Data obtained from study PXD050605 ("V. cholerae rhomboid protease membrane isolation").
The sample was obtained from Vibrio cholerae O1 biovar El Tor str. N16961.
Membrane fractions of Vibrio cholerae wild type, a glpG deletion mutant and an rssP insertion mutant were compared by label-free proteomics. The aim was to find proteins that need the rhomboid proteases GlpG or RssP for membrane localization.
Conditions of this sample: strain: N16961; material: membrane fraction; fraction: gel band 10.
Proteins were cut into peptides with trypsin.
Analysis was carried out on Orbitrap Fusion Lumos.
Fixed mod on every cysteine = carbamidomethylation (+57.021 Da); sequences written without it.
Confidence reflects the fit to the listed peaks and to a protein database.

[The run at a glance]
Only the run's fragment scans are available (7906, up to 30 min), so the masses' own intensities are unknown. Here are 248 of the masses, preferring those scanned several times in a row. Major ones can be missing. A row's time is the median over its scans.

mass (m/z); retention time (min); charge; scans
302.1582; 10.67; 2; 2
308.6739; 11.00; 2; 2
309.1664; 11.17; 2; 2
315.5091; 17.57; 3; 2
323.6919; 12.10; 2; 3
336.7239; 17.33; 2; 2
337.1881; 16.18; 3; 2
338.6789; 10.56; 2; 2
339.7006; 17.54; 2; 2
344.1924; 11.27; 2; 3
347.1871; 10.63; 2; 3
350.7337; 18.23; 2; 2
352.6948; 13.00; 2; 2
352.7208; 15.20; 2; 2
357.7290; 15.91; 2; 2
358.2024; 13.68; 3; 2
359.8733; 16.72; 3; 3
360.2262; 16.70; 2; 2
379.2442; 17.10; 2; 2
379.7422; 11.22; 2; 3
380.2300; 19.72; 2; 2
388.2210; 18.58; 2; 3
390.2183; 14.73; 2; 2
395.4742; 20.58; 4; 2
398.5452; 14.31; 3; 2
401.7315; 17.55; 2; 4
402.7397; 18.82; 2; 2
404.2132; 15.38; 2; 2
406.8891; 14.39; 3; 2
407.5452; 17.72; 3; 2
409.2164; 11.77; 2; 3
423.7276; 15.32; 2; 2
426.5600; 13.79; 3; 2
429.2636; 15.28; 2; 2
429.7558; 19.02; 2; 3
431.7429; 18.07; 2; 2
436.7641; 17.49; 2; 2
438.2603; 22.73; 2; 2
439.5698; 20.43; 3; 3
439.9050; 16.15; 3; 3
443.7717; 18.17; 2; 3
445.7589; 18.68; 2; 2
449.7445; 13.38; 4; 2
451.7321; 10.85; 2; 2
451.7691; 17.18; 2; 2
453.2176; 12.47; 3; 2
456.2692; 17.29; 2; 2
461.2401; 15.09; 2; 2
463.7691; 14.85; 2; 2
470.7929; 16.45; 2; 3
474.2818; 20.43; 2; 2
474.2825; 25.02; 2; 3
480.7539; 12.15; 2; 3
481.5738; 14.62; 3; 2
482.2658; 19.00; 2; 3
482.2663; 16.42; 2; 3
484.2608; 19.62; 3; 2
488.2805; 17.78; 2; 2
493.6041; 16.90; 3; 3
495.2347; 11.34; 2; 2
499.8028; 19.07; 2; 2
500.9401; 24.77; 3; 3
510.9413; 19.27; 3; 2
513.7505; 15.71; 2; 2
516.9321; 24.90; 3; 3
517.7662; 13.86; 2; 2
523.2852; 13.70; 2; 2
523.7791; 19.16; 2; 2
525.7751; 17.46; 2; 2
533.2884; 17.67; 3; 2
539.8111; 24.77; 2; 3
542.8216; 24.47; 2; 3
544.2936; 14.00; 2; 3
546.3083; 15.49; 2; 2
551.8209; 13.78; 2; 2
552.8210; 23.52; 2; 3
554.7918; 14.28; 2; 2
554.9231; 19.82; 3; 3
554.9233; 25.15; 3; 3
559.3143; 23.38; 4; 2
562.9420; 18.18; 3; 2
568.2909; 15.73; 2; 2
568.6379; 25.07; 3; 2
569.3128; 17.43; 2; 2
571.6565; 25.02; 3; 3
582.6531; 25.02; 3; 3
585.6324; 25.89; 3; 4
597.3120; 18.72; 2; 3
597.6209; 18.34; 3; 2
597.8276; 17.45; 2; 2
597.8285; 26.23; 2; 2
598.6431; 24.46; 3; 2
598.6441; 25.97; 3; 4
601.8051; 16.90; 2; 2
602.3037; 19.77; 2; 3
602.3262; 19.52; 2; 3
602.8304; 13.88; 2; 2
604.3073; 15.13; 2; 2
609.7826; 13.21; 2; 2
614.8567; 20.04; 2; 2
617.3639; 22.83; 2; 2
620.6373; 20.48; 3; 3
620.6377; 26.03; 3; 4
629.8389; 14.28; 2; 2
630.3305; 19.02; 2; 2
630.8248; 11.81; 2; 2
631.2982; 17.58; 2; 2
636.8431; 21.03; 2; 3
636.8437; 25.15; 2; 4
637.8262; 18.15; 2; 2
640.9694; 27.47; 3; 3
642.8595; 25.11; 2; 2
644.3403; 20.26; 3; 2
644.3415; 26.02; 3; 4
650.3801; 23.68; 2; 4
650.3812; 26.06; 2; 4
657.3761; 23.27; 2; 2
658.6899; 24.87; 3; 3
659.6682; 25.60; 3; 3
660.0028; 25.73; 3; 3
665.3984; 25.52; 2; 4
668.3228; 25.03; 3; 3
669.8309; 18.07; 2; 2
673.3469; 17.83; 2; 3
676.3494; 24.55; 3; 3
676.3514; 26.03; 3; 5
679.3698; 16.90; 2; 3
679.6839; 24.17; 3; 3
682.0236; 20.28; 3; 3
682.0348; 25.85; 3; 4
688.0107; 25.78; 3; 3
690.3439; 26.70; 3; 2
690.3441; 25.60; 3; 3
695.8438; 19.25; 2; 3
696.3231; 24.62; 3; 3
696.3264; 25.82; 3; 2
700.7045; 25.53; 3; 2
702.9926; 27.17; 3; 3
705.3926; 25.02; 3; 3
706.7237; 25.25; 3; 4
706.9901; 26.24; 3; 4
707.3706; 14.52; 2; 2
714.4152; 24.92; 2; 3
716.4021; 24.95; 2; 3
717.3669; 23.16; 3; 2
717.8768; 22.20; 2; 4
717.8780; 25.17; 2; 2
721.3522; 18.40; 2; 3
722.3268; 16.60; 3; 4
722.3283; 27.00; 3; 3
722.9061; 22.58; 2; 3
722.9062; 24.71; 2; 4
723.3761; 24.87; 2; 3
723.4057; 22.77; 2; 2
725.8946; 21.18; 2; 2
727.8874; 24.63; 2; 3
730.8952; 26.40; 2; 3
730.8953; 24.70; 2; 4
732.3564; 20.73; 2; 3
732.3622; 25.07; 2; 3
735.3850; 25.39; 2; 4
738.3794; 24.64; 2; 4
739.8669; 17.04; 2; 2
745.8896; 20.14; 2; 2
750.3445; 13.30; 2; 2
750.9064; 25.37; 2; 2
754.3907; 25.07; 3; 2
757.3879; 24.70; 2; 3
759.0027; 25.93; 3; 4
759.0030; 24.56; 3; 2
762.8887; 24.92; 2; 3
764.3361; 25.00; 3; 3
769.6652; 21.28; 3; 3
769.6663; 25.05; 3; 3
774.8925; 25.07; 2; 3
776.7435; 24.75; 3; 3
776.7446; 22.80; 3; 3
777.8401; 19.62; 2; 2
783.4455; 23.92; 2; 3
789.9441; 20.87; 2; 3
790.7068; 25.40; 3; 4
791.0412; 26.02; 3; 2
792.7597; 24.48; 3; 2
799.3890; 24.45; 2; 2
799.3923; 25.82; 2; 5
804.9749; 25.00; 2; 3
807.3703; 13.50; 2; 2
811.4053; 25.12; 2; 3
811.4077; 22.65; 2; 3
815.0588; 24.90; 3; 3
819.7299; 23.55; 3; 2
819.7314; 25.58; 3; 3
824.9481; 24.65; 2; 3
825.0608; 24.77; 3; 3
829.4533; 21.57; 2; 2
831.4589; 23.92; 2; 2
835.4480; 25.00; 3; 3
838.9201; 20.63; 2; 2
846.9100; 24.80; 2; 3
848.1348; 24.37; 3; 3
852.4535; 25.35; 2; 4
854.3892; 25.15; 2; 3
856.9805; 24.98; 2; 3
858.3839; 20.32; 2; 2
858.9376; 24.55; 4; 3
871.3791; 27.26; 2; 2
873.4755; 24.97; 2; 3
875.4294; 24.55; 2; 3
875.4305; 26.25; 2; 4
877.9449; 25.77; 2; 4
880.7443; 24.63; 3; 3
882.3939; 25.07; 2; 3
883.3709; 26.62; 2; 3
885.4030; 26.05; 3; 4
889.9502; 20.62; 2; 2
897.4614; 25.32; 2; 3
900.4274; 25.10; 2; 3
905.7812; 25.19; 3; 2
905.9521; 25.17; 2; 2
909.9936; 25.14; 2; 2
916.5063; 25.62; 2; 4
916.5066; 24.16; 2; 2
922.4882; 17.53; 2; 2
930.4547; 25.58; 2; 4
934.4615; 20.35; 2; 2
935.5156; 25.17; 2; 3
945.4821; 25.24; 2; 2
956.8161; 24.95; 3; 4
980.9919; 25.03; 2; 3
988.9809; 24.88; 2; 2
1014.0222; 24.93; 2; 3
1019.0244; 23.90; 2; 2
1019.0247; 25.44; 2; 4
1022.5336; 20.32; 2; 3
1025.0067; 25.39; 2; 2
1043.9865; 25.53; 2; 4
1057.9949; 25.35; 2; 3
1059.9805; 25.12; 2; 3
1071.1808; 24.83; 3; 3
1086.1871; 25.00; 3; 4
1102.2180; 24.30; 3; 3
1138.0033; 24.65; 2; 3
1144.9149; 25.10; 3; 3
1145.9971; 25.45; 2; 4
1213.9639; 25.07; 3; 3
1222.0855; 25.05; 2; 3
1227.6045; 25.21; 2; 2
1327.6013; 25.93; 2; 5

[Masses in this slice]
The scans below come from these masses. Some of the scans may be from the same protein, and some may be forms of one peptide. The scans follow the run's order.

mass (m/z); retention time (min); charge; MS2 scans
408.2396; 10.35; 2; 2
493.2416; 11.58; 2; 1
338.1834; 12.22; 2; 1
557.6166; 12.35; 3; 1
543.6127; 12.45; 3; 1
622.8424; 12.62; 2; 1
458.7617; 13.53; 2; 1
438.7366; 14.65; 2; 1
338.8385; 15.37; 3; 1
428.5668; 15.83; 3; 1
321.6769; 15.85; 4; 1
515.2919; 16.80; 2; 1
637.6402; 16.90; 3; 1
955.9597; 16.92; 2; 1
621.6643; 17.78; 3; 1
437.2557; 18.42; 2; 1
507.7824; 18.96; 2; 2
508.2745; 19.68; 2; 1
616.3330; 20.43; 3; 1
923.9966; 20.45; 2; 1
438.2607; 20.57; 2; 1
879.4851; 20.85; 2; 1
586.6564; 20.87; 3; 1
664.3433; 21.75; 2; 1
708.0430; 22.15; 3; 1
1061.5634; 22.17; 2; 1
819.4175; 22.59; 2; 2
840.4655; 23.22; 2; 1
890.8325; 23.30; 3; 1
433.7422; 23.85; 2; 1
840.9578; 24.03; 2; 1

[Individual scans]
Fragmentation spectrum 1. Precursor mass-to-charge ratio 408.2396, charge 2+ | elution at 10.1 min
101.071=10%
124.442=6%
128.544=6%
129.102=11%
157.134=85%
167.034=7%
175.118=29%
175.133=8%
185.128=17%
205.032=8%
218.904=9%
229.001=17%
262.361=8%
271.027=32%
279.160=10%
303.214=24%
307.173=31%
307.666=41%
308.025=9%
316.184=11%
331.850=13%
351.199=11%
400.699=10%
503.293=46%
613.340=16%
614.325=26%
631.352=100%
Suggested sequence: AIQAEKR (fairly high, 95%)
Protein: Small ribosomal subunit protein bS20 (rpsT, O34239)
Peak labels:
m/z 175.118: y1
m/z 303.214: y2
m/z 503.293: y4
m/z 631.352: y5
m/z 316.184: y5^2
m/z 185.128: b2
m/z 613.340: y5-18
m/z 614.325: y5-17
m/z 307.173: y5-18^2
m/z 307.666: y5-17^2
m/z 157.134: a2
m/z 101.071: immonium Q

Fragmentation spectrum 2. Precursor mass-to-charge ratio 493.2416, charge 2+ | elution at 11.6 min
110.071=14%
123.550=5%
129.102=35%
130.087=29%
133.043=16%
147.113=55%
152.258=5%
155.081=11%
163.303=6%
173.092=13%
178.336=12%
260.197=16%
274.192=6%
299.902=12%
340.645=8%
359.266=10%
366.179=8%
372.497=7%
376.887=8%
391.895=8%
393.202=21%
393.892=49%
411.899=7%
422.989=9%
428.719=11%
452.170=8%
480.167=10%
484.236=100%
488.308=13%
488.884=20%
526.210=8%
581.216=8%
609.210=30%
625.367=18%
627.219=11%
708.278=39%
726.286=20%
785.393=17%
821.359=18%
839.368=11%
Suggested sequence: EACHEVLK (high, 99%)
Protein: Citrate synthase (VC_2092, Q9KQA8)
Peak labels:
m/z 147.113: y1
m/z 260.197: y2
m/z 359.266: y3
m/z 488.308: y4
m/z 625.367: y5
m/z 785.393: y6
m/z 393.202: y6^2
m/z 428.719: y7^2
m/z 627.219: b5
m/z 726.286: b6
m/z 839.368: b7
m/z 129.102: y1-18
m/z 130.087: y1-17
m/z 480.167: b4-18
m/z 609.210: b5-18
m/z 708.278: b6-18
m/z 821.359: b7-18
m/z 173.092: a2
m/z 484.236: parent-18^2
m/z 366.179: int(HEV)
m/z 526.210: int(CHEV)
m/z 110.071: immonium H
m/z 133.043: immonium C(cam)

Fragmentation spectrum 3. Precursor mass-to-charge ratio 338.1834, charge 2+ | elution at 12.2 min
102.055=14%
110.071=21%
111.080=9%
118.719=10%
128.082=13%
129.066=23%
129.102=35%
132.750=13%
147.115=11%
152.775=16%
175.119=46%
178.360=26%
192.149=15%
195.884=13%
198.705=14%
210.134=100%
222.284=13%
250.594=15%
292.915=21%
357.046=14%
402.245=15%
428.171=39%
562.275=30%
Suggested sequence: none found

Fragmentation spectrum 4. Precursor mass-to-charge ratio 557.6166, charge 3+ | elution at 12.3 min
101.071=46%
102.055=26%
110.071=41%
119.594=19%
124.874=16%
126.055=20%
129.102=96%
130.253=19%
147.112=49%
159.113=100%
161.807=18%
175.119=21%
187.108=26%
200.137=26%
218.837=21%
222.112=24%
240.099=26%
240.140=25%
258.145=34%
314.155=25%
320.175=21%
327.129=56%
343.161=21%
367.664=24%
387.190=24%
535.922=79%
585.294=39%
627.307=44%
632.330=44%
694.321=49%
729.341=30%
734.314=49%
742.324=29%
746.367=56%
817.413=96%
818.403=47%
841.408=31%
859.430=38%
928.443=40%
Suggested sequence: [+42.0106]-AKEQQVQANDLQEK (fairly high, 85%) / AK[+42.0106]EQQVQANDLQEK (very low, 5%)
The doubt is over which residue is modified.
Protein: Small ribosomal subunit protein uS5 (rpsE, Q9KP01)
Peak labels for the leading candidate:
m/z 147.112: y1
m/z 632.330: y5
m/z 746.367: y6
m/z 817.413: y7
m/z 627.307: b5
m/z 314.155: b5^2
m/z 129.102: y1-18
m/z 258.145: y2-18
m/z 387.190: y3-17
m/z 729.341: y6-17
m/z 928.443: y8-17
m/z 343.161: int(NDL)
m/z 101.071: immonium Q
m/z 102.055: immonium E

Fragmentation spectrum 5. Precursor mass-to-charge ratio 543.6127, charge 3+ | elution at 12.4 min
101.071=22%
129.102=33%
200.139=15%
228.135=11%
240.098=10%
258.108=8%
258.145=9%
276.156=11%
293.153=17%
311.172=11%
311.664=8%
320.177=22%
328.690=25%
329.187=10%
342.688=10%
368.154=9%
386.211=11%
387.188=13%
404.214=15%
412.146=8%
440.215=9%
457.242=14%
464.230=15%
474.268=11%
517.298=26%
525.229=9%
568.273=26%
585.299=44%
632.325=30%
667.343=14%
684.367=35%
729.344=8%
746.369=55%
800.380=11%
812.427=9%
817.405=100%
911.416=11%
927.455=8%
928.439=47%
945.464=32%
Relative to scan 4, the neutral mass is about 42.01 Da lighter. Recurring here: that scan's y5, y6 and y7. Shifted by that mass, divided by the ion's charge: that scan's b5 to 585.299, b5^2 to 293.153.
Suggested sequence: AKEQQVQANDLQEK (high, 99%)
Protein: Small ribosomal subunit protein uS5 (rpsE, Q9KP01)
Peak labels:
m/z 276.156: y2
m/z 404.214: y3
m/z 517.298: y4
m/z 632.325: y5
m/z 746.369: y6
m/z 817.405: y7
m/z 945.464: y8
m/z 200.139: b2
m/z 457.242: b4
m/z 585.299: b5
m/z 293.153: b5^2
m/z 684.367: b6
m/z 342.688: b6^2
m/z 812.427: b7
m/z 129.102: y1-18
m/z 258.145: y2-18
m/z 387.188: y3-17
m/z 729.344: y6-17
m/z 800.380: y7-17
m/z 927.455: y8-18
m/z 928.439: y8-17
m/z 464.230: y8-18^2
m/z 311.172: b3-18
m/z 440.215: b4-17
m/z 568.273: b5-17
m/z 667.343: b6-17
m/z 228.135: int(QV)
m/z 240.098: int(EQ-18)
m/z 258.108: int(EQ)
m/z 101.071: immonium Q

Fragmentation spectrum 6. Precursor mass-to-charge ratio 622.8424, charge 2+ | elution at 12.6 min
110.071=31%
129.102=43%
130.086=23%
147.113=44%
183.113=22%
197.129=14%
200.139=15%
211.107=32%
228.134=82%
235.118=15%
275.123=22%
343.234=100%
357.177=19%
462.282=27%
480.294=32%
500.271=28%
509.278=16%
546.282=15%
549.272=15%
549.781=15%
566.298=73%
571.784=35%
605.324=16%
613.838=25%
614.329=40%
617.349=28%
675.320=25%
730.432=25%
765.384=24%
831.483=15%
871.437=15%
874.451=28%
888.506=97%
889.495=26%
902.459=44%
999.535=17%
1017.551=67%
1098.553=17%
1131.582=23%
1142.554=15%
Suggested sequence: LNEGTLHHPVK (high, 99%)
Protein: Small ribosomal subunit protein uS5 (rpsE, Q9KP01)
Peak labels:
m/z 147.113: y1
m/z 343.234: y3
m/z 480.294: y4
m/z 617.349: y5
m/z 730.432: y6
m/z 831.483: y7
m/z 888.506: y8
m/z 1017.551: y9
m/z 509.278: y9^2
m/z 1131.582: y10
m/z 566.298: y10^2
m/z 228.134: b2
m/z 357.177: b3
m/z 765.384: b7
m/z 902.459: b8
m/z 1098.553: b10
m/z 549.781: b10^2
m/z 129.102: y1-18
m/z 130.086: y1-17
m/z 462.282: y4-18
m/z 999.535: y9-18
m/z 500.271: y9-18^2
m/z 211.107: b2-17
m/z 200.139: a2
m/z 874.451: a8
m/z 613.838: parent-18^2
m/z 614.329: parent-17^2
m/z 197.129: int(PV)
m/z 235.118: int(HP)
m/z 275.123: int(HH)
m/z 110.071: immonium H

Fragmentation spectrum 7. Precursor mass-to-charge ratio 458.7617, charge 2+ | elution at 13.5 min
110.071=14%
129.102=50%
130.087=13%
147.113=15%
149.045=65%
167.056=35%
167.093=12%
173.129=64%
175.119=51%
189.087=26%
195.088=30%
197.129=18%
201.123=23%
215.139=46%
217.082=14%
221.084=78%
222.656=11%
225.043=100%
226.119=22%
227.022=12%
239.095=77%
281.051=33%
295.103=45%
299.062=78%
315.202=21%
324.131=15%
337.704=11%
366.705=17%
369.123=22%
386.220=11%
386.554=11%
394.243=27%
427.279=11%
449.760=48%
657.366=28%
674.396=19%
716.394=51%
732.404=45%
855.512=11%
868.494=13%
Suggested sequence: TVAAIAAGDK (low, 60%)
Protein: Small ribosomal subunit protein bS20 (rpsT, O34239), if the peptide is right
Peak labels:
m/z 147.113: y1
m/z 716.394: y8
m/z 201.123: b2
m/z 129.102: y1-18
m/z 130.087: y1-17
m/z 173.129: a2
m/z 449.760: parent-18^2

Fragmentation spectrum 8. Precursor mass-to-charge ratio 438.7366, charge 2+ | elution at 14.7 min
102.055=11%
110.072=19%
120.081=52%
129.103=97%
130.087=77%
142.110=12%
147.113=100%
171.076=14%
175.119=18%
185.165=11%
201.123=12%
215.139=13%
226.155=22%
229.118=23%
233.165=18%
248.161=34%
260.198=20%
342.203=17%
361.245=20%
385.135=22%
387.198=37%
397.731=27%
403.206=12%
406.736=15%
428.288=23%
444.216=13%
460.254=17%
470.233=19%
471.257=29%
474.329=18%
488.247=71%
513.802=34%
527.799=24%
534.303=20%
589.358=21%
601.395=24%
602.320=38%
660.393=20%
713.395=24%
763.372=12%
Suggested sequence: ESADLLTK (high, 99%)
Protein: Rhodanese domain-containing protein (VC_2654, Q9KNS7)
Peak labels:
m/z 147.113: y1
m/z 248.161: y2
m/z 361.245: y3
m/z 474.329: y4
m/z 589.358: y5
m/z 660.393: y6
m/z 129.103: y1-18
m/z 130.087: y1-17
m/z 385.135: b4-18
m/z 102.055: a1
m/z 342.203: int(DLL)

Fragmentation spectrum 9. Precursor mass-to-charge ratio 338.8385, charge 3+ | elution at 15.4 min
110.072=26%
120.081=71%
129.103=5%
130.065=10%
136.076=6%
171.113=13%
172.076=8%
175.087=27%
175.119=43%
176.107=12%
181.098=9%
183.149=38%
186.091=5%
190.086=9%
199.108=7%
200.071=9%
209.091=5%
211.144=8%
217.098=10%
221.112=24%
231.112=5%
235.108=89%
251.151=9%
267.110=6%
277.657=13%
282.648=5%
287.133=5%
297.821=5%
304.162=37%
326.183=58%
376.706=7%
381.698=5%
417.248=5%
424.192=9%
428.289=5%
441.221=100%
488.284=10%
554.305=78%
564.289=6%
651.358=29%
Suggested sequence: DFTPLHER (high, 99%)
Protein: Citrate synthase (VC_2092, Q9KQA8)
Peak labels:
m/z 175.119: y1
m/z 304.162: y2
m/z 441.221: y3
m/z 221.112: y3^2
m/z 554.305: y4
m/z 277.657: y4^2
m/z 651.358: y5
m/z 326.183: y5^2
m/z 376.706: y6^2
m/z 287.133: y2-17
m/z 424.192: y3-17
m/z 235.108: a2
m/z 171.113: int(TP-28)
m/z 181.098: int(TP-18)
m/z 183.149: int(PL-28)
m/z 199.108: int(TP)
m/z 211.144: int(PL)
m/z 251.151: int(LH)
m/z 267.110: int(HE)
m/z 110.072: immonium H
m/z 120.081: immonium F

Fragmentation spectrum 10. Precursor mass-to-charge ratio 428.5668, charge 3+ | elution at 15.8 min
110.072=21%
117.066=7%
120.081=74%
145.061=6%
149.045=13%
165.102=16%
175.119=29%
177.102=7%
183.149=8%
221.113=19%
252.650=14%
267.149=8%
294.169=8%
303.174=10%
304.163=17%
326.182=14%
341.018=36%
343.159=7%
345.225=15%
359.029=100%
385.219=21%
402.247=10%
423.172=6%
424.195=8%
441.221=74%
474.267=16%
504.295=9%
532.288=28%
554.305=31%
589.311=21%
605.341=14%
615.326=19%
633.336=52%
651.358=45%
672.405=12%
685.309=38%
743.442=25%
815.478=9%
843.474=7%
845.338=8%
Compared with scan 9, this peptide measures about 269.18 Da heavier. Shared peaks include scan 9's y1, y2, y3, y3^2, y4, y5 and y5^2.
Suggested sequence: LRDFTPLHER (high, 99%)
Protein: Citrate synthase (VC_2092, Q9KQA8)
Peak labels:
m/z 175.119: y1
m/z 304.163: y2
m/z 441.221: y3
m/z 221.113: y3^2
m/z 554.305: y4
m/z 651.358: y5
m/z 326.182: y5^2
m/z 385.219: b3
m/z 532.288: b4
m/z 633.336: b5
m/z 843.474: b7
m/z 424.195: y3-17
m/z 615.326: b5-18
m/z 504.295: a4
m/z 605.341: a5
m/z 815.478: a7
m/z 110.072: immonium H
m/z 120.081: immonium F

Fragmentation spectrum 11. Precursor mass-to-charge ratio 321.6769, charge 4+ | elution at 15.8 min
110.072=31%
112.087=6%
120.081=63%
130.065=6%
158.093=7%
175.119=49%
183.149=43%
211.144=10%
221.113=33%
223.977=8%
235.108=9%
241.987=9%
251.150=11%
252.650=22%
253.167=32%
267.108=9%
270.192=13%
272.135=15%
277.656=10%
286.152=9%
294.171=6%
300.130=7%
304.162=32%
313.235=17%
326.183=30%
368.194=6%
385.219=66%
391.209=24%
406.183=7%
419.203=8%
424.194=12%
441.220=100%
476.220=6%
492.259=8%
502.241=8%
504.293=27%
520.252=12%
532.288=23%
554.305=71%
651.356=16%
Same neutral mass as scan 10, at another charge and at about the same time. Shared peaks include scan 10's b4, y1, y2, y3, y3^2, y4, y5 and y5^2.
Suggested sequence: LRDFTPLHER (high, 99%)
Protein: Citrate synthase (VC_2092, Q9KQA8)
Peak labels:
m/z 175.119: y1
m/z 304.162: y2
m/z 441.220: y3
m/z 221.113: y3^2
m/z 554.305: y4
m/z 277.656: y4^2
m/z 651.356: y5
m/z 326.183: y5^2
m/z 270.192: b2
m/z 385.219: b3
m/z 532.288: b4
m/z 158.093: y1-17
m/z 286.152: y2-18
m/z 424.194: y3-17
m/z 253.167: b2-17
m/z 368.194: b3-17
m/z 504.293: a4
m/z 183.149: int(PL-28)
m/z 211.144: int(PL)
m/z 251.150: int(LH)
m/z 267.108: int(HE)
m/z 272.135: int(RD)
m/z 419.203: int(RDF)
m/z 520.252: int(RDFT)
m/z 110.072: immonium H
m/z 112.087: immonium R-17
m/z 120.081: immonium F

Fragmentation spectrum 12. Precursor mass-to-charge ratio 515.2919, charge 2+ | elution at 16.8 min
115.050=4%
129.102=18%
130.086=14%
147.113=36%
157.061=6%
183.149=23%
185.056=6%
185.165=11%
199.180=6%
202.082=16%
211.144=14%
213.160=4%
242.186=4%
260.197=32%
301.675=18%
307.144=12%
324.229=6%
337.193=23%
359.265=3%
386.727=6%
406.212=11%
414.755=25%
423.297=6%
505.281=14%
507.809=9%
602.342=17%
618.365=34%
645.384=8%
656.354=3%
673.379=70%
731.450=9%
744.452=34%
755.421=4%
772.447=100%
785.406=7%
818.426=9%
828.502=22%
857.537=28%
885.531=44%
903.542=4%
Suggested sequence: SNPIIVVCK (high, 99%)
Protein: Rhodanese domain-containing protein (VC_2654, Q9KNS7)
Peak labels:
m/z 147.113: y1
m/z 307.144: y2
m/z 406.212: y3
m/z 505.281: y4
m/z 618.365: y5
m/z 731.450: y6
m/z 828.502: y7
m/z 414.755: y7^2
m/z 202.082: b2
m/z 129.102: y1-18
m/z 130.086: y1-17
m/z 185.056: b2-17
m/z 324.229: int(PII)
m/z 423.297: int(PIIV)

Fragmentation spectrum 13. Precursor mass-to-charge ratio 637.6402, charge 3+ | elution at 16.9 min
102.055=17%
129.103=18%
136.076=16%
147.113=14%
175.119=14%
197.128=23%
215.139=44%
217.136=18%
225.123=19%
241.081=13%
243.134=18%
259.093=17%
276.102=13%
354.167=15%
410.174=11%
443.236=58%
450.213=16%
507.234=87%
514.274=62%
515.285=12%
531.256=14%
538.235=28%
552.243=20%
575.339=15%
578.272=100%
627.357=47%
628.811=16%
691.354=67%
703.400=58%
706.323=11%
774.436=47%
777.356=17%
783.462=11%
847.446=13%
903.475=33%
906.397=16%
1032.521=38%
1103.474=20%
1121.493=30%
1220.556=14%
Suggested sequence: VYM[+15.9949]QPAAEGTGVIAGGAM[+15.9949]R (high, 99%)
Protein: Small ribosomal subunit protein uS5 (rpsE, Q9KP01)
Peak labels:
m/z 175.119: y1
m/z 450.213: y4
m/z 507.234: y5
m/z 578.272: y6
m/z 691.354: y7
m/z 847.446: y9
m/z 410.174: b3
m/z 538.235: b4
m/z 706.323: b6
m/z 777.356: b7
m/z 906.397: b8
m/z 1121.493: b11
m/z 1220.556: b12
m/z 443.236: y5-64
m/z 514.274: y6-64
m/z 627.357: y7-64
m/z 1103.474: b11-18
m/z 276.102: int(M[+15.9949]Q)
m/z 102.055: immonium E
m/z 136.076: immonium Y
Further peaks fit a co-eluting peptide: ELEEAGATVEVK, 2+, precursor 637.83. Ions: y1 147.113, b2 243.134, y5 575.339, y7 703.400, y8 774.436, y9 903.475, y10 1032.521

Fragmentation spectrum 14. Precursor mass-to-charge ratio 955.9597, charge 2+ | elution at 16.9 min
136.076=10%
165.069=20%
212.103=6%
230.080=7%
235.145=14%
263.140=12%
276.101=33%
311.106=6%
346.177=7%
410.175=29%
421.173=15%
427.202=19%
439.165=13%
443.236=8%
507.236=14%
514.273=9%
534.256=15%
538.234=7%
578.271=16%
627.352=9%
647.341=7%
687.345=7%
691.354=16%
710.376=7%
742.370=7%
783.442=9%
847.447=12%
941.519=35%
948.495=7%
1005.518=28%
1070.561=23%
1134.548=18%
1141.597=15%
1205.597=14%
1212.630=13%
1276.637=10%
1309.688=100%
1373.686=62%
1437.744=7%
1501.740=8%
Same neutral mass as scan 13, at another charge and at about the same time. The peaks in common include scan 13's b3, b4, y5, y6, y7 and y9.
Suggested sequence: VYM[+15.9949]QPAAEGTGVIAGGAM[+15.9949]R (high, 99%)
Protein: Small ribosomal subunit protein uS5 (rpsE, Q9KP01)
Peak labels:
m/z 507.236: y5
m/z 578.271: y6
m/z 691.354: y7
m/z 847.447: y9
m/z 948.495: y10
m/z 1005.518: y11
m/z 1134.548: y12
m/z 1205.597: y13
m/z 1276.637: y14
m/z 1373.686: y15
m/z 687.345: y15^2
m/z 1501.740: y16
m/z 263.140: b2
m/z 410.175: b3
m/z 538.234: b4
m/z 443.236: y5-64
m/z 514.273: y6-64
m/z 941.519: y11-64
m/z 1070.561: y12-64
m/z 1141.597: y13-64
m/z 1212.630: y14-64
m/z 1309.688: y15-64
m/z 1437.744: y16-64
m/z 742.370: y16-18^2
m/z 346.177: b3-64
m/z 235.145: a2
m/z 276.101: int(M[+15.9949]Q)
m/z 311.106: int(YM[+15.9949])
m/z 439.165: int(YM[+15.9949]Q)
m/z 136.076: immonium Y

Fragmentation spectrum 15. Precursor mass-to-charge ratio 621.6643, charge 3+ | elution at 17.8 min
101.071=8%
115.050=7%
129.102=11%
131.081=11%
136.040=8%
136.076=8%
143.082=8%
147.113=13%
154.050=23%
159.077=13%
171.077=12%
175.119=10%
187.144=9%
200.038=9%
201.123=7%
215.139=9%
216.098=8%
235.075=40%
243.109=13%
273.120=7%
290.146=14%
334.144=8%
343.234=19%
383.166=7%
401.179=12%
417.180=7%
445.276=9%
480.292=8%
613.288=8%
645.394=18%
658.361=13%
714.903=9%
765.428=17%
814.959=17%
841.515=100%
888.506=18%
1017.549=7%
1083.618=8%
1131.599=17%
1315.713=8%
Relative to scan 6, the neutral mass is about 618.30 Da heavier. Shared peaks include scan 6's y1, y3, y4, y8, y9 and y10.
Suggested sequence: SM[+15.9949]VTIALNEGTLHHPVK (high, 99%)
Protein: Small ribosomal subunit protein uS5 (rpsE, Q9KP01)
Peak labels:
m/z 147.113: y1
m/z 343.234: y3
m/z 480.292: y4
m/z 888.506: y8
m/z 1017.549: y9
m/z 1131.599: y10
m/z 1315.713: y12
m/z 658.361: y12^2
m/z 714.903: y13^2
m/z 765.428: y14^2
m/z 814.959: y15^2
m/z 235.075: b2
m/z 334.144: b3
m/z 129.102: y1-18
m/z 171.077: b2-64
m/z 417.180: b4-18

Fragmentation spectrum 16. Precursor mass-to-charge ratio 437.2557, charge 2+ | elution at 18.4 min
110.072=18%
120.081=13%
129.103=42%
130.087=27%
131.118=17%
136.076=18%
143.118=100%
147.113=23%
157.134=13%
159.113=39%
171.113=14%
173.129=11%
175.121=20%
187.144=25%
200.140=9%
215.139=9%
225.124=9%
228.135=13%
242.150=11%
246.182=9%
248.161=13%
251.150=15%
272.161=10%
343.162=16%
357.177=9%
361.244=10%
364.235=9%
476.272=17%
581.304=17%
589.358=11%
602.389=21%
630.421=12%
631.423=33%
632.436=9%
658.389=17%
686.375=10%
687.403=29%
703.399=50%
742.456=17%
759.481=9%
Suggested sequence: GINIDLTK (high, 99%)
Protein: CcoH (VC_1438, Q9KS23)
Peak labels:
m/z 147.113: y1
m/z 248.161: y2
m/z 361.244: y3
m/z 476.272: y4
m/z 589.358: y5
m/z 703.399: y6
m/z 171.113: b2
m/z 129.103: y1-18
m/z 130.087: y1-17
m/z 686.375: y6-17
m/z 143.118: a2
m/z 343.162: int(NID)

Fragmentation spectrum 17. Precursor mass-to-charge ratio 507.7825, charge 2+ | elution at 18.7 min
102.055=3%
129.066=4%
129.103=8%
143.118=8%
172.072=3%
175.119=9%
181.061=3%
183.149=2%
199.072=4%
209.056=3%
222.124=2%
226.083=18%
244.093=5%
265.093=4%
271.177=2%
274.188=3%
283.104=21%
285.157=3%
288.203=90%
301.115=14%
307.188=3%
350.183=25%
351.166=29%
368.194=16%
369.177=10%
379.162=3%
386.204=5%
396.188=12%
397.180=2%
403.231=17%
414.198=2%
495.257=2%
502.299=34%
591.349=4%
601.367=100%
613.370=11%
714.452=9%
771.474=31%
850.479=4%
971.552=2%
Suggested sequence: ENGIVVDIR (high, 99%)
Protein: Rhodanese domain-containing protein (VC_2654, Q9KNS7)
Peak labels:
m/z 175.119: y1
m/z 288.203: y2
m/z 403.231: y3
m/z 502.299: y4
m/z 601.367: y5
m/z 714.452: y6
m/z 771.474: y7
m/z 244.093: b2
m/z 301.115: b3
m/z 414.198: b4
m/z 271.177: y2-17
m/z 386.204: y3-17
m/z 226.083: b2-18
m/z 283.104: b3-18
m/z 396.188: b4-18
m/z 495.257: b5-18
m/z 102.055: a1
m/z 172.072: int(NG)
m/z 285.157: int(NGI)

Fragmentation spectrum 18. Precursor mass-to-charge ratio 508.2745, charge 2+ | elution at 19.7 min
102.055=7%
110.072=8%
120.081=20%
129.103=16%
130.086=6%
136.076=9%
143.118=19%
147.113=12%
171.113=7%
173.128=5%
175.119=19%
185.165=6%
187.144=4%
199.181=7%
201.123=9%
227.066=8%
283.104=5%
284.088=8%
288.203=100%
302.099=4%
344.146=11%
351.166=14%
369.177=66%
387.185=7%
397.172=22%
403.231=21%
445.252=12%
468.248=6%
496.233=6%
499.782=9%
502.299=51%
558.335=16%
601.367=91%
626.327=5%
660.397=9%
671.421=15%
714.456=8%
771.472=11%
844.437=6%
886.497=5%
Against scan 17, this peptide measures about 0.98 Da heavier. Shared peaks include that scan's y1, y2, y3, y4, y5, y6 and y7. Moved by the same mass: that scan's b3 to 302.099.
Suggested sequence: EN[+0.9840]GIVVDIR (high, 99%)
Protein: Rhodanese domain-containing protein (VC_2654, Q9KNS7)
Peak labels:
m/z 175.119: y1
m/z 288.203: y2
m/z 403.231: y3
m/z 502.299: y4
m/z 601.367: y5
m/z 714.456: y6
m/z 771.472: y7
m/z 886.497: y8
m/z 302.099: b3
m/z 227.066: b2-18
m/z 284.088: b3-18
m/z 397.172: b4-18
m/z 102.055: a1
m/z 143.118: int(GI-28)
m/z 171.113: int(GI)

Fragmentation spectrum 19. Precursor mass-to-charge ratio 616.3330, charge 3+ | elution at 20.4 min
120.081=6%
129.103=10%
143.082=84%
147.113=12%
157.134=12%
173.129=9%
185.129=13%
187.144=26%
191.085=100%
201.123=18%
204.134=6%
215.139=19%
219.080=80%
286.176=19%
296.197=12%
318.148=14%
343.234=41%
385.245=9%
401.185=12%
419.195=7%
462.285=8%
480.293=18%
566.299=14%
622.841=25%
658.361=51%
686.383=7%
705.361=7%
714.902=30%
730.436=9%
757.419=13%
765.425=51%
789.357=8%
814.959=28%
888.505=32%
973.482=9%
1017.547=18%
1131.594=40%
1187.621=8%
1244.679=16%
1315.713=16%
Compared with scan 15, this peptide measures about 15.99 Da lighter. Recurring here: that scan's y8, y9, y10, y12, y12^2, y13^2, y14^2 and y15^2. Moved by the same mass: that scan's b2 to 219.080, b3 to 318.148.
Suggested sequence: SMVTIALNEGTLHHPVK (high, 99%)
Protein: Small ribosomal subunit protein uS5 (rpsE, Q9KP01)
Peak labels:
m/z 147.113: y1
m/z 343.234: y3
m/z 480.293: y4
m/z 730.436: y6
m/z 888.505: y8
m/z 1017.547: y9
m/z 1131.594: y10
m/z 566.299: y10^2
m/z 1244.679: y11
m/z 622.841: y11^2
m/z 1315.713: y12
m/z 658.361: y12^2
m/z 714.902: y13^2
m/z 765.425: y14^2
m/z 814.959: y15^2
m/z 219.080: b2
m/z 318.148: b3
m/z 419.195: b4
m/z 129.103: y1-18
m/z 462.285: y4-18
m/z 401.185: b4-18
m/z 191.085: a2
m/z 157.134: int(IA-28)
m/z 173.129: int(VT-28)
m/z 185.129: int(IA)
m/z 187.144: int(TI-28)
m/z 201.123: int(VT)
m/z 215.139: int(TI)
m/z 286.176: int(TIA)
m/z 385.245: int(VTIA)

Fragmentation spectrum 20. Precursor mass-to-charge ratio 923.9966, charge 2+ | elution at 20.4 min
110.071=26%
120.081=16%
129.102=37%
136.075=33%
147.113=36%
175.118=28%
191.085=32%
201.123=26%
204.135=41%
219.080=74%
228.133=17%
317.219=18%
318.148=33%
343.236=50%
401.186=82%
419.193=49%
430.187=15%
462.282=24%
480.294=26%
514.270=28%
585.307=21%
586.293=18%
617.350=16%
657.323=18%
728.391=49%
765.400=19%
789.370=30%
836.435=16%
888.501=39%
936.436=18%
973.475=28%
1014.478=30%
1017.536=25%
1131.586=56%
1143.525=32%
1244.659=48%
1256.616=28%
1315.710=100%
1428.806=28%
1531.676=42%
The same neutral mass as scan 19, at another charge and at about the same time. Shared peaks include scan 19's y1, y3, y4, y8, y9, y10, y11 and y12.
Suggested sequence: SMVTIALNEGTLHHPVK (high, 99%)
Protein: Small ribosomal subunit protein uS5 (rpsE, Q9KP01)
Peak labels:
m/z 147.113: y1
m/z 343.236: y3
m/z 480.294: y4
m/z 617.350: y5
m/z 888.501: y8
m/z 1017.536: y9
m/z 1131.586: y10
m/z 1244.659: y11
m/z 1315.710: y12
m/z 1428.806: y13
m/z 219.080: b2
m/z 318.148: b3
m/z 419.193: b4
m/z 129.102: y1-18
m/z 462.282: y4-18
m/z 401.186: b4-18
m/z 514.270: b5-18
m/z 585.307: b6-18
m/z 191.085: a2
m/z 201.123: int(VT)
m/z 228.133: int(LN)
m/z 110.071: immonium H

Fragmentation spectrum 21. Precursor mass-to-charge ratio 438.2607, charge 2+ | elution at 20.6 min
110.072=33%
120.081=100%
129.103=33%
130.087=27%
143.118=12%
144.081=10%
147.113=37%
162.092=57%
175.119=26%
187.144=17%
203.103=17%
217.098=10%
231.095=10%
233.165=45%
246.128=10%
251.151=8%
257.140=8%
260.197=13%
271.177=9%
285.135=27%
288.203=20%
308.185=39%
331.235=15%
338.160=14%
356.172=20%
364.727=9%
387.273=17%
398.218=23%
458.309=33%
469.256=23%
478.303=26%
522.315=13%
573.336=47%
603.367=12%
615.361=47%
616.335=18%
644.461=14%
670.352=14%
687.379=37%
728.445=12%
Suggested sequence: FLHFALK (high, 99%)
Protein: DUF2500 domain-containing protein (VC_0140, Q9KVK3)
Peak labels:
m/z 147.113: y1
m/z 260.197: y2
m/z 331.235: y3
m/z 478.303: y4
m/z 615.361: y5
m/z 308.185: y5^2
m/z 728.445: y6
m/z 364.727: y6^2
m/z 398.218: b3
m/z 129.103: y1-18
m/z 130.087: y1-17
m/z 233.165: a2
m/z 251.151: int(LH)
m/z 257.140: int(HF-28)
m/z 285.135: int(HF)
m/z 356.172: int(HFA)
m/z 469.256: int(LHFA)
m/z 110.072: immonium H
m/z 120.081: immonium F

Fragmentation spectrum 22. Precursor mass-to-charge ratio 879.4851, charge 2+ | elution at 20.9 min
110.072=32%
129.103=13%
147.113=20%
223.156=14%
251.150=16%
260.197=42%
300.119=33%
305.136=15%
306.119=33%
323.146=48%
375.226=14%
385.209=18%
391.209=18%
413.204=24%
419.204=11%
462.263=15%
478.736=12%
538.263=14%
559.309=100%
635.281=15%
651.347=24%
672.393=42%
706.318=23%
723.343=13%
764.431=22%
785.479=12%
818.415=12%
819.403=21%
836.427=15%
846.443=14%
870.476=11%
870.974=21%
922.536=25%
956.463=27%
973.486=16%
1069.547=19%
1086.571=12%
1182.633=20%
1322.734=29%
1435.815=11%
Suggested sequence: QGHITDAIHILPSDIK (high, 99%)
Protein: Rhodanese domain-containing protein (VC_2654, Q9KNS7)
Peak labels:
m/z 147.113: y1
m/z 260.197: y2
m/z 375.226: y3
m/z 559.309: y5
m/z 672.393: y6
m/z 785.479: y7
m/z 922.536: y8
m/z 1322.734: y12
m/z 1435.815: y13
m/z 323.146: b3
m/z 723.343: b7
m/z 836.427: b8
m/z 973.486: b9
m/z 1086.571: b10
m/z 129.103: y1-18
m/z 305.136: b3-18
m/z 306.119: b3-17
m/z 419.204: b4-17
m/z 635.281: b6-17
m/z 706.318: b7-17
m/z 818.415: b8-18
m/z 819.403: b8-17
m/z 956.463: b9-17
m/z 478.736: b9-17^2
m/z 1069.547: b10-17
m/z 1182.633: b11-17
m/z 870.476: parent-18^2
m/z 870.974: parent-17^2
m/z 223.156: int(HI-28)
m/z 251.150: int(HI)
m/z 300.119: int(PSD)
m/z 413.204: int(LPSD)
m/z 110.072: immonium H

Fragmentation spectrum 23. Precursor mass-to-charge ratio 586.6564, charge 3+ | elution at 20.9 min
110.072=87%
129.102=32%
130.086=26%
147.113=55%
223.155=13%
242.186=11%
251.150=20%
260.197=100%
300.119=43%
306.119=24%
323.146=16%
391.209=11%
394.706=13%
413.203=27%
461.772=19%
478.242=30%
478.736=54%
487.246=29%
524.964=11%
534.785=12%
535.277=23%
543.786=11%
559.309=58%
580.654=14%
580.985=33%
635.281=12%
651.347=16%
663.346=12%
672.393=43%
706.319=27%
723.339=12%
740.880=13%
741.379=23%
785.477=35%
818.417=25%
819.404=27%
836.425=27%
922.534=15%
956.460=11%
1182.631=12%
The same neutral mass as scan 22, at another charge and at about the same time. Recurring here: scan 22's b7, b8, y1, y2, y5, y6, y7 and y8.
Suggested sequence: QGHITDAIHILPSDIK (high, 99%)
Protein: Rhodanese domain-containing protein (VC_2654, Q9KNS7)
Peak labels:
m/z 147.113: y1
m/z 260.197: y2
m/z 559.309: y5
m/z 672.393: y6
m/z 785.477: y7
m/z 922.534: y8
m/z 461.772: y8^2
m/z 524.964: y14^3
m/z 323.146: b3
m/z 723.339: b7
m/z 836.425: b8
m/z 487.246: b9^2
m/z 543.786: b10^2
m/z 129.102: y1-18
m/z 130.086: y1-17
m/z 242.186: y2-18
m/z 306.119: b3-17
m/z 635.281: b6-17
m/z 706.319: b7-17
m/z 818.417: b8-18
m/z 819.404: b8-17
m/z 956.460: b9-17
m/z 478.242: b9-18^2
m/z 478.736: b9-17^2
m/z 534.785: b10-18^2
m/z 535.277: b10-17^2
m/z 1182.631: b11-17
m/z 740.880: b14-18^2
m/z 741.379: b14-17^2
m/z 580.654: parent-18^3
m/z 580.985: parent-17^3
m/z 223.155: int(HI-28)
m/z 251.150: int(HI)
m/z 300.119: int(PSD)
m/z 413.203: int(LPSD)
m/z 110.072: immonium H

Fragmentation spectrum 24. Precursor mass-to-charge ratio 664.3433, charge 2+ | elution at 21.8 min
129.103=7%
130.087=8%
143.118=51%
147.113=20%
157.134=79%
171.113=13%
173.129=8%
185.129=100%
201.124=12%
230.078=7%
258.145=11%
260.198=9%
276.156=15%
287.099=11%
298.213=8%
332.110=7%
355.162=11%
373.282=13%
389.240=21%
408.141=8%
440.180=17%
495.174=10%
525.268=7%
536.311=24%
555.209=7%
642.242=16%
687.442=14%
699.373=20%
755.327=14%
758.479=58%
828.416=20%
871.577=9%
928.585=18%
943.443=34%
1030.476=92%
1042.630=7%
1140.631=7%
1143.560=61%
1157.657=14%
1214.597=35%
Suggested sequence: IALSDEYFIEK (high, 99%)
Protein: Citrate synthase (VC_2092, Q9KQA8)
Peak labels:
m/z 147.113: y1
m/z 276.156: y2
m/z 389.240: y3
m/z 536.311: y4
m/z 699.373: y5
m/z 828.416: y6
m/z 943.443: y7
m/z 1030.476: y8
m/z 1143.560: y9
m/z 1214.597: y10
m/z 185.129: b2
m/z 298.213: b3
m/z 129.103: y1-18
m/z 130.087: y1-17
m/z 258.145: y2-18
m/z 157.134: a2
m/z 173.129: int(LS-28)
m/z 201.124: int(LS)
m/z 332.110: int(SDE)
m/z 408.141: int(DEY)
m/z 440.180: int(EYF)
m/z 495.174: int(SDEY)
m/z 555.209: int(DEYF)
Further peaks fit a co-eluting peptide: GIDNGIANSILIK, 2+, precursor 664.38. Ions: b2 171.113, y2 260.198, y3 373.282, y6 687.442, y7 758.479, y9 928.585, y10 1042.630, y11 1157.657

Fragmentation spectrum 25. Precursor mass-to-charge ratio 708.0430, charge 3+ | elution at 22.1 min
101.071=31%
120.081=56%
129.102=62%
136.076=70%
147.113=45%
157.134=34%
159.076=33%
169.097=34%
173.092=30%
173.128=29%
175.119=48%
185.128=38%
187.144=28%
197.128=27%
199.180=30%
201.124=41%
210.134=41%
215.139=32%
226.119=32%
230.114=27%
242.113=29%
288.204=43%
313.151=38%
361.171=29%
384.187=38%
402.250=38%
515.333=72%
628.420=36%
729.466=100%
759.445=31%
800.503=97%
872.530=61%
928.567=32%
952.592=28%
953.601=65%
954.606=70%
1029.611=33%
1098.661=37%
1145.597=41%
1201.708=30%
Suggested sequence: SATAAYQEVTATQATLLINR (high, 99%)
Protein: Rhodanese domain-containing protein (VC_2654, Q9KNS7)
Peak labels:
m/z 175.119: y1
m/z 402.250: y3
m/z 515.333: y4
m/z 628.420: y5
m/z 729.466: y6
m/z 800.503: y7
m/z 928.567: y8
m/z 1029.611: y9
m/z 1201.708: y11
m/z 159.076: b2
m/z 242.113: b3-18
m/z 313.151: b4-18
m/z 384.187: b5-18
m/z 173.092: int(AT)
m/z 173.128: int(VT-28)
m/z 187.144: int(TL-28)
m/z 197.128: int(TL-18)
m/z 201.124: int(VT)
m/z 215.139: int(TL)
m/z 230.114: int(TQ)
m/z 101.071: immonium Q
m/z 136.076: immonium Y

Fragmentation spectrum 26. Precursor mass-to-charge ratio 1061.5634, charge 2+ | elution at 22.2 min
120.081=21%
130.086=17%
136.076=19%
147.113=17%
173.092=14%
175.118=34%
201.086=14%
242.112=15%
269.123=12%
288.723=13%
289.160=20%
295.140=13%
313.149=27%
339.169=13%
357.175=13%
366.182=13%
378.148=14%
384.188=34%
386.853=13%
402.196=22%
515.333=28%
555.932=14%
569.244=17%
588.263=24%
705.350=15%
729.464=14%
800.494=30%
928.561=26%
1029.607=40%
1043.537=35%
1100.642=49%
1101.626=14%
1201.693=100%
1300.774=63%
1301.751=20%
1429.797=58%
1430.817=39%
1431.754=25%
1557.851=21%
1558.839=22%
The same neutral mass as scan 25, in a different charge state and at about the same time. Recurring here: scan 25's y1, y4, y6, y7, y8, y9 and y11.
Suggested sequence: SATAAYQEVTATQATLLINR (high, 99%)
Protein: Rhodanese domain-containing protein (VC_2654, Q9KNS7)
Peak labels:
m/z 175.118: y1
m/z 289.160: y2
m/z 515.333: y4
m/z 729.464: y6
m/z 800.494: y7
m/z 928.561: y8
m/z 1029.607: y9
m/z 1100.642: y10
m/z 1201.693: y11
m/z 1300.774: y12
m/z 1429.797: y13
m/z 1557.851: y14
m/z 402.196: b5
m/z 242.112: b3-18
m/z 313.149: b4-18
m/z 384.188: b5-18
m/z 173.092: int(AT)
m/z 339.169: int(QEV-18)
m/z 357.175: int(QEV)
m/z 136.076: immonium Y

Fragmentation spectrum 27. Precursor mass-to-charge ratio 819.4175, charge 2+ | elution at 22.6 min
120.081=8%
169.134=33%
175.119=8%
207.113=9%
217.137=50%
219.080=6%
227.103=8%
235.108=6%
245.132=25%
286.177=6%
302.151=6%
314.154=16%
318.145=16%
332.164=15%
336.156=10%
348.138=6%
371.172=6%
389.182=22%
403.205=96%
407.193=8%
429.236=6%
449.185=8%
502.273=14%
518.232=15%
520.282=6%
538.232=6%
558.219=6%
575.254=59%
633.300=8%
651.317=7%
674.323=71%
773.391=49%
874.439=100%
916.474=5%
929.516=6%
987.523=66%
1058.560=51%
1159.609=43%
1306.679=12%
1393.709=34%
Suggested sequence: IMSFTALTVVGDGNGR (high, 99%)
Protein: Small ribosomal subunit protein uS5 (rpsE, Q9KP01)
Peak labels:
m/z 175.119: y1
m/z 403.205: y4
m/z 518.232: y5
m/z 575.254: y6
m/z 674.323: y7
m/z 773.391: y8
m/z 874.439: y9
m/z 987.523: y10
m/z 1058.560: y11
m/z 1159.609: y12
m/z 1306.679: y13
m/z 1393.709: y14
m/z 245.132: b2
m/z 332.164: b3
m/z 651.317: b6
m/z 314.154: b3-18
m/z 217.137: a2
m/z 207.113: int(SF-28)
m/z 219.080: int(MS)
m/z 235.108: int(SF)
m/z 286.177: int(TAL)
m/z 318.145: int(SFT-18)
m/z 336.156: int(SFT)
m/z 407.193: int(SFTA)
m/z 120.081: immonium F

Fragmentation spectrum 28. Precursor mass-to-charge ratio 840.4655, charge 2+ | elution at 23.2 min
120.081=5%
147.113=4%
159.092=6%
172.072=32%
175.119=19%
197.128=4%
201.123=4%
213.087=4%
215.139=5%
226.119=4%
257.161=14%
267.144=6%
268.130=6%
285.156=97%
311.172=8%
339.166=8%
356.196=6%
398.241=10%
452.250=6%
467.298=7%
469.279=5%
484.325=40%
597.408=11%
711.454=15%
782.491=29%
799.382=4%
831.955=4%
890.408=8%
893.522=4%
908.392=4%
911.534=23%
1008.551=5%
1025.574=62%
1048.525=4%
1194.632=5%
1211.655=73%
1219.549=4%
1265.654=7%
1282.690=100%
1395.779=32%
Suggested sequence: NGLIAWNEANLPLVR (high, 99%)
Protein: Rhodanese domain-containing protein (VC_2654, Q9KNS7)
Peak labels:
m/z 175.119: y1
m/z 484.325: y4
m/z 597.408: y5
m/z 711.454: y6
m/z 782.491: y7
m/z 911.534: y8
m/z 1025.574: y9
m/z 1211.655: y10
m/z 1282.690: y11
m/z 1395.779: y12
m/z 172.072: b2
m/z 285.156: b3
m/z 398.241: b4
m/z 469.279: b5
m/z 467.298: y4-17
m/z 893.522: y8-18
m/z 1008.551: y9-17
m/z 1194.632: y10-17
m/z 1265.654: y11-17
m/z 267.144: b3-18
m/z 268.130: b3-17
m/z 452.250: b5-17
m/z 257.161: a3
m/z 831.955: parent-17^2
m/z 159.092: immonium W

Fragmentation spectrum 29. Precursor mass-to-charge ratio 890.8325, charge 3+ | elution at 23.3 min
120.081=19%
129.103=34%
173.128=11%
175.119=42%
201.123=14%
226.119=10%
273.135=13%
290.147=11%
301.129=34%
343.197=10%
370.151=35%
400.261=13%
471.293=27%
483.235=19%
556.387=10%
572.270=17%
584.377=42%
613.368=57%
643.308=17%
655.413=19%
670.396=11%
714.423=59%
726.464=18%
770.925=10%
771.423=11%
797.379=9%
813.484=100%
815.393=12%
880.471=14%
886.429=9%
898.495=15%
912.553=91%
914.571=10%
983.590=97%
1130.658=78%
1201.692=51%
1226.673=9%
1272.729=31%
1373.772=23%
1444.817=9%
Suggested sequence: KTVAAIAAGDKEAATAAFAVVTPILDR (high, 99%)
Protein: Small ribosomal subunit protein bS20 (rpsT, O34239)
Peak labels:
m/z 175.119: y1
m/z 290.147: y2
m/z 613.368: y5
m/z 714.423: y6
m/z 813.484: y7
m/z 912.553: y8
m/z 983.590: y9
m/z 1130.658: y10
m/z 1201.692: y11
m/z 1272.729: y12
m/z 1373.772: y13
m/z 1444.817: y14
m/z 400.261: b4
m/z 471.293: b5
m/z 584.377: b6
m/z 655.413: b7
m/z 898.495: b10
m/z 1226.673: b13
m/z 770.925: b17^2
m/z 173.128: int(TV-28)
m/z 201.123: int(TV)
m/z 343.197: int(TVAA)
m/z 120.081: immonium F
m/z 771.423: b17^2 M+1

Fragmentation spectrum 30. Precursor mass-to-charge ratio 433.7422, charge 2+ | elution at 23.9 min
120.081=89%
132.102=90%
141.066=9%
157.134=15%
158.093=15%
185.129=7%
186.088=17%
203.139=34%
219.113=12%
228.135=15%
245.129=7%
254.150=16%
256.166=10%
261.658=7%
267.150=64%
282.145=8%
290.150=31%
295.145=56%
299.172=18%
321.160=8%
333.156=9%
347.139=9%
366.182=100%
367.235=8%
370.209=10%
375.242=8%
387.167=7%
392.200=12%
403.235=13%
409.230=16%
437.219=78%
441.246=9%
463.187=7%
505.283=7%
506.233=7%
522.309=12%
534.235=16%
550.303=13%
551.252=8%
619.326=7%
Suggested sequence: FFAAINAL (high, 99%)
Protein: Small ribosomal subunit protein bS20 (rpsT, O34239)
Peak labels:
m/z 132.102: y1
m/z 203.139: y2
m/z 295.145: b2
m/z 366.182: b3
m/z 437.219: b4
m/z 550.303: b5
m/z 185.129: y2-18
m/z 299.172: y3-18
m/z 267.150: a2
m/z 522.309: a5
m/z 158.093: int(NA-28)
m/z 186.088: int(NA)
m/z 219.113: int(FA)
m/z 228.135: int(IN)
m/z 256.166: int(AAI)
m/z 290.150: int(FAA)
m/z 370.209: int(AAIN)
m/z 403.235: int(FAAI)
m/z 120.081: immonium F

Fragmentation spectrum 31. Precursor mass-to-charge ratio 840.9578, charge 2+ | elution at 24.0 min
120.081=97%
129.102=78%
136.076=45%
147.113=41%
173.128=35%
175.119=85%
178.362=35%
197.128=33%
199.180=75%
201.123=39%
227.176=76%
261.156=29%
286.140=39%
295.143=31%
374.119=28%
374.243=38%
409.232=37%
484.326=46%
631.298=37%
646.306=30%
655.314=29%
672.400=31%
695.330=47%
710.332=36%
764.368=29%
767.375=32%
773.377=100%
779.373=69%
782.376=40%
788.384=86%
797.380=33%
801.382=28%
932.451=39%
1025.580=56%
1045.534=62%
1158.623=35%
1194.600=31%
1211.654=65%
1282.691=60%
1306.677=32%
Relative to scan 28, this peptide measures about 0.98 Da heavier. Shared peaks include scan 28's y1, y4, y9, y10 and y11. Shifted by that mass: that scan's b3 to 286.140.
Suggested sequence: N[+0.9840]GLIAWNEANLPLVR (fairly high, 85%)
Protein: Rhodanese domain-containing protein (VC_2654, Q9KNS7)
Peak labels:
m/z 175.119: y1
m/z 484.326: y4
m/z 1025.580: y9
m/z 1211.654: y10
m/z 1282.691: y11
m/z 286.140: b3

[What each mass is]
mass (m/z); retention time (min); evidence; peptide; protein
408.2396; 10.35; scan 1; AIQAEKR; rpsT
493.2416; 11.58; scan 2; EACHEVLK; Citrate synthase (Q9KQA8)
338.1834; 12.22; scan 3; unknown; -
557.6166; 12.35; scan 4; [+42.0106]-AKEQQVQANDLQEK (site uncertain); rpsE
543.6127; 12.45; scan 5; AKEQQVQANDLQEK; rpsE
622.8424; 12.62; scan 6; LNEGTLHHPVK; rpsE
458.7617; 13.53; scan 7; TVAAIAAGDK (uncertain); rpsT, if the peptide is right
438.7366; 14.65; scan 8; ESADLLTK; Rhodanese domain-containing protein (Q9KNS7)
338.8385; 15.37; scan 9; DFTPLHER; Citrate synthase (Q9KQA8)
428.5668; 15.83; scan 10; LRDFTPLHER; Citrate synthase (Q9KQA8)
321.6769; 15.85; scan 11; LRDFTPLHER; Citrate synthase (Q9KQA8)
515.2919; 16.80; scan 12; SNPIIVVCK; Rhodanese domain-containing protein (Q9KNS7)
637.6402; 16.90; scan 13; VYM[+15.9949]QPAAEGTGVIAGGAM[+15.9949]R; rpsE
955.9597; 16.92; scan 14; VYM[+15.9949]QPAAEGTGVIAGGAM[+15.9949]R; rpsE
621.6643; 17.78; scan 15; SM[+15.9949]VTIALNEGTLHHPVK; rpsE
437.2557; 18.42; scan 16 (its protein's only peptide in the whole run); GINIDLTK; CcoH (Q9KS23) (rests on one peptide)
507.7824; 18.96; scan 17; ENGIVVDIR; Rhodanese domain-containing protein (Q9KNS7)
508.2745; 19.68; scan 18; EN[+0.9840]GIVVDIR; Rhodanese domain-containing protein (Q9KNS7)
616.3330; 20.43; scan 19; SMVTIALNEGTLHHPVK; rpsE
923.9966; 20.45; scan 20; SMVTIALNEGTLHHPVK; rpsE
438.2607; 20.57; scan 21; FLHFALK; DUF2500 domain-containing protein (Q9KVK3)
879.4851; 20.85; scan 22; QGHITDAIHILPSDIK; Rhodanese domain-containing protein (Q9KNS7)
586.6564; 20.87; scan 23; QGHITDAIHILPSDIK; Rhodanese domain-containing protein (Q9KNS7)
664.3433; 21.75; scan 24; IALSDEYFIEK; Citrate synthase (Q9KQA8)
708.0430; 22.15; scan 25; SATAAYQEVTATQATLLINR; Rhodanese domain-containing protein (Q9KNS7)
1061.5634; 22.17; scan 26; SATAAYQEVTATQATLLINR; Rhodanese domain-containing protein (Q9KNS7)
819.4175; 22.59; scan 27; IMSFTALTVVGDGNGR; rpsE
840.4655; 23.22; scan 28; NGLIAWNEANLPLVR; Rhodanese domain-containing protein (Q9KNS7)
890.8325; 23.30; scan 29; KTVAAIAAGDKEAATAAFAVVTPILDR; rpsT
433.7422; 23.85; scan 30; FFAAINAL; rpsT
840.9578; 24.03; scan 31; N[+0.9840]GLIAWNEANLPLVR; Rhodanese domain-containing protein (Q9KNS7)

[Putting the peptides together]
- Scans 1, 29 and 30: 3 peptides of Small ribosomal subunit protein bS20 (rpsT, O34239). These scans cover residues 11-17, 34-60 and 79-86 of its 86 residues. Scan 7 may belong here too.
- Scans 2, 9, 10, 11 and 24: 4 peptides of Citrate synthase (VC_2092, Q9KQA8). These scans cover residues 323-330, 348-358 and 421-430 of its 431 residues.
- Scans 4, 5, 6, 13, 14, 15, 19, 20 and 27: 5 peptides of Small ribosomal subunit protein uS5 (rpsE, Q9KP01). These scans cover residues 2-15, 31-46, 71-87 and 95-113 of its 167 residues.
- Scans 8, 12, 17, 18, 22, 23, 25, 26, 28 and 31: 6 peptides of Rhodanese domain-containing protein (VC_2654, Q9KNS7). These scans cover residues 32-60, 67-82, 94-102, 109-116 and 127-141 of its 144 residues.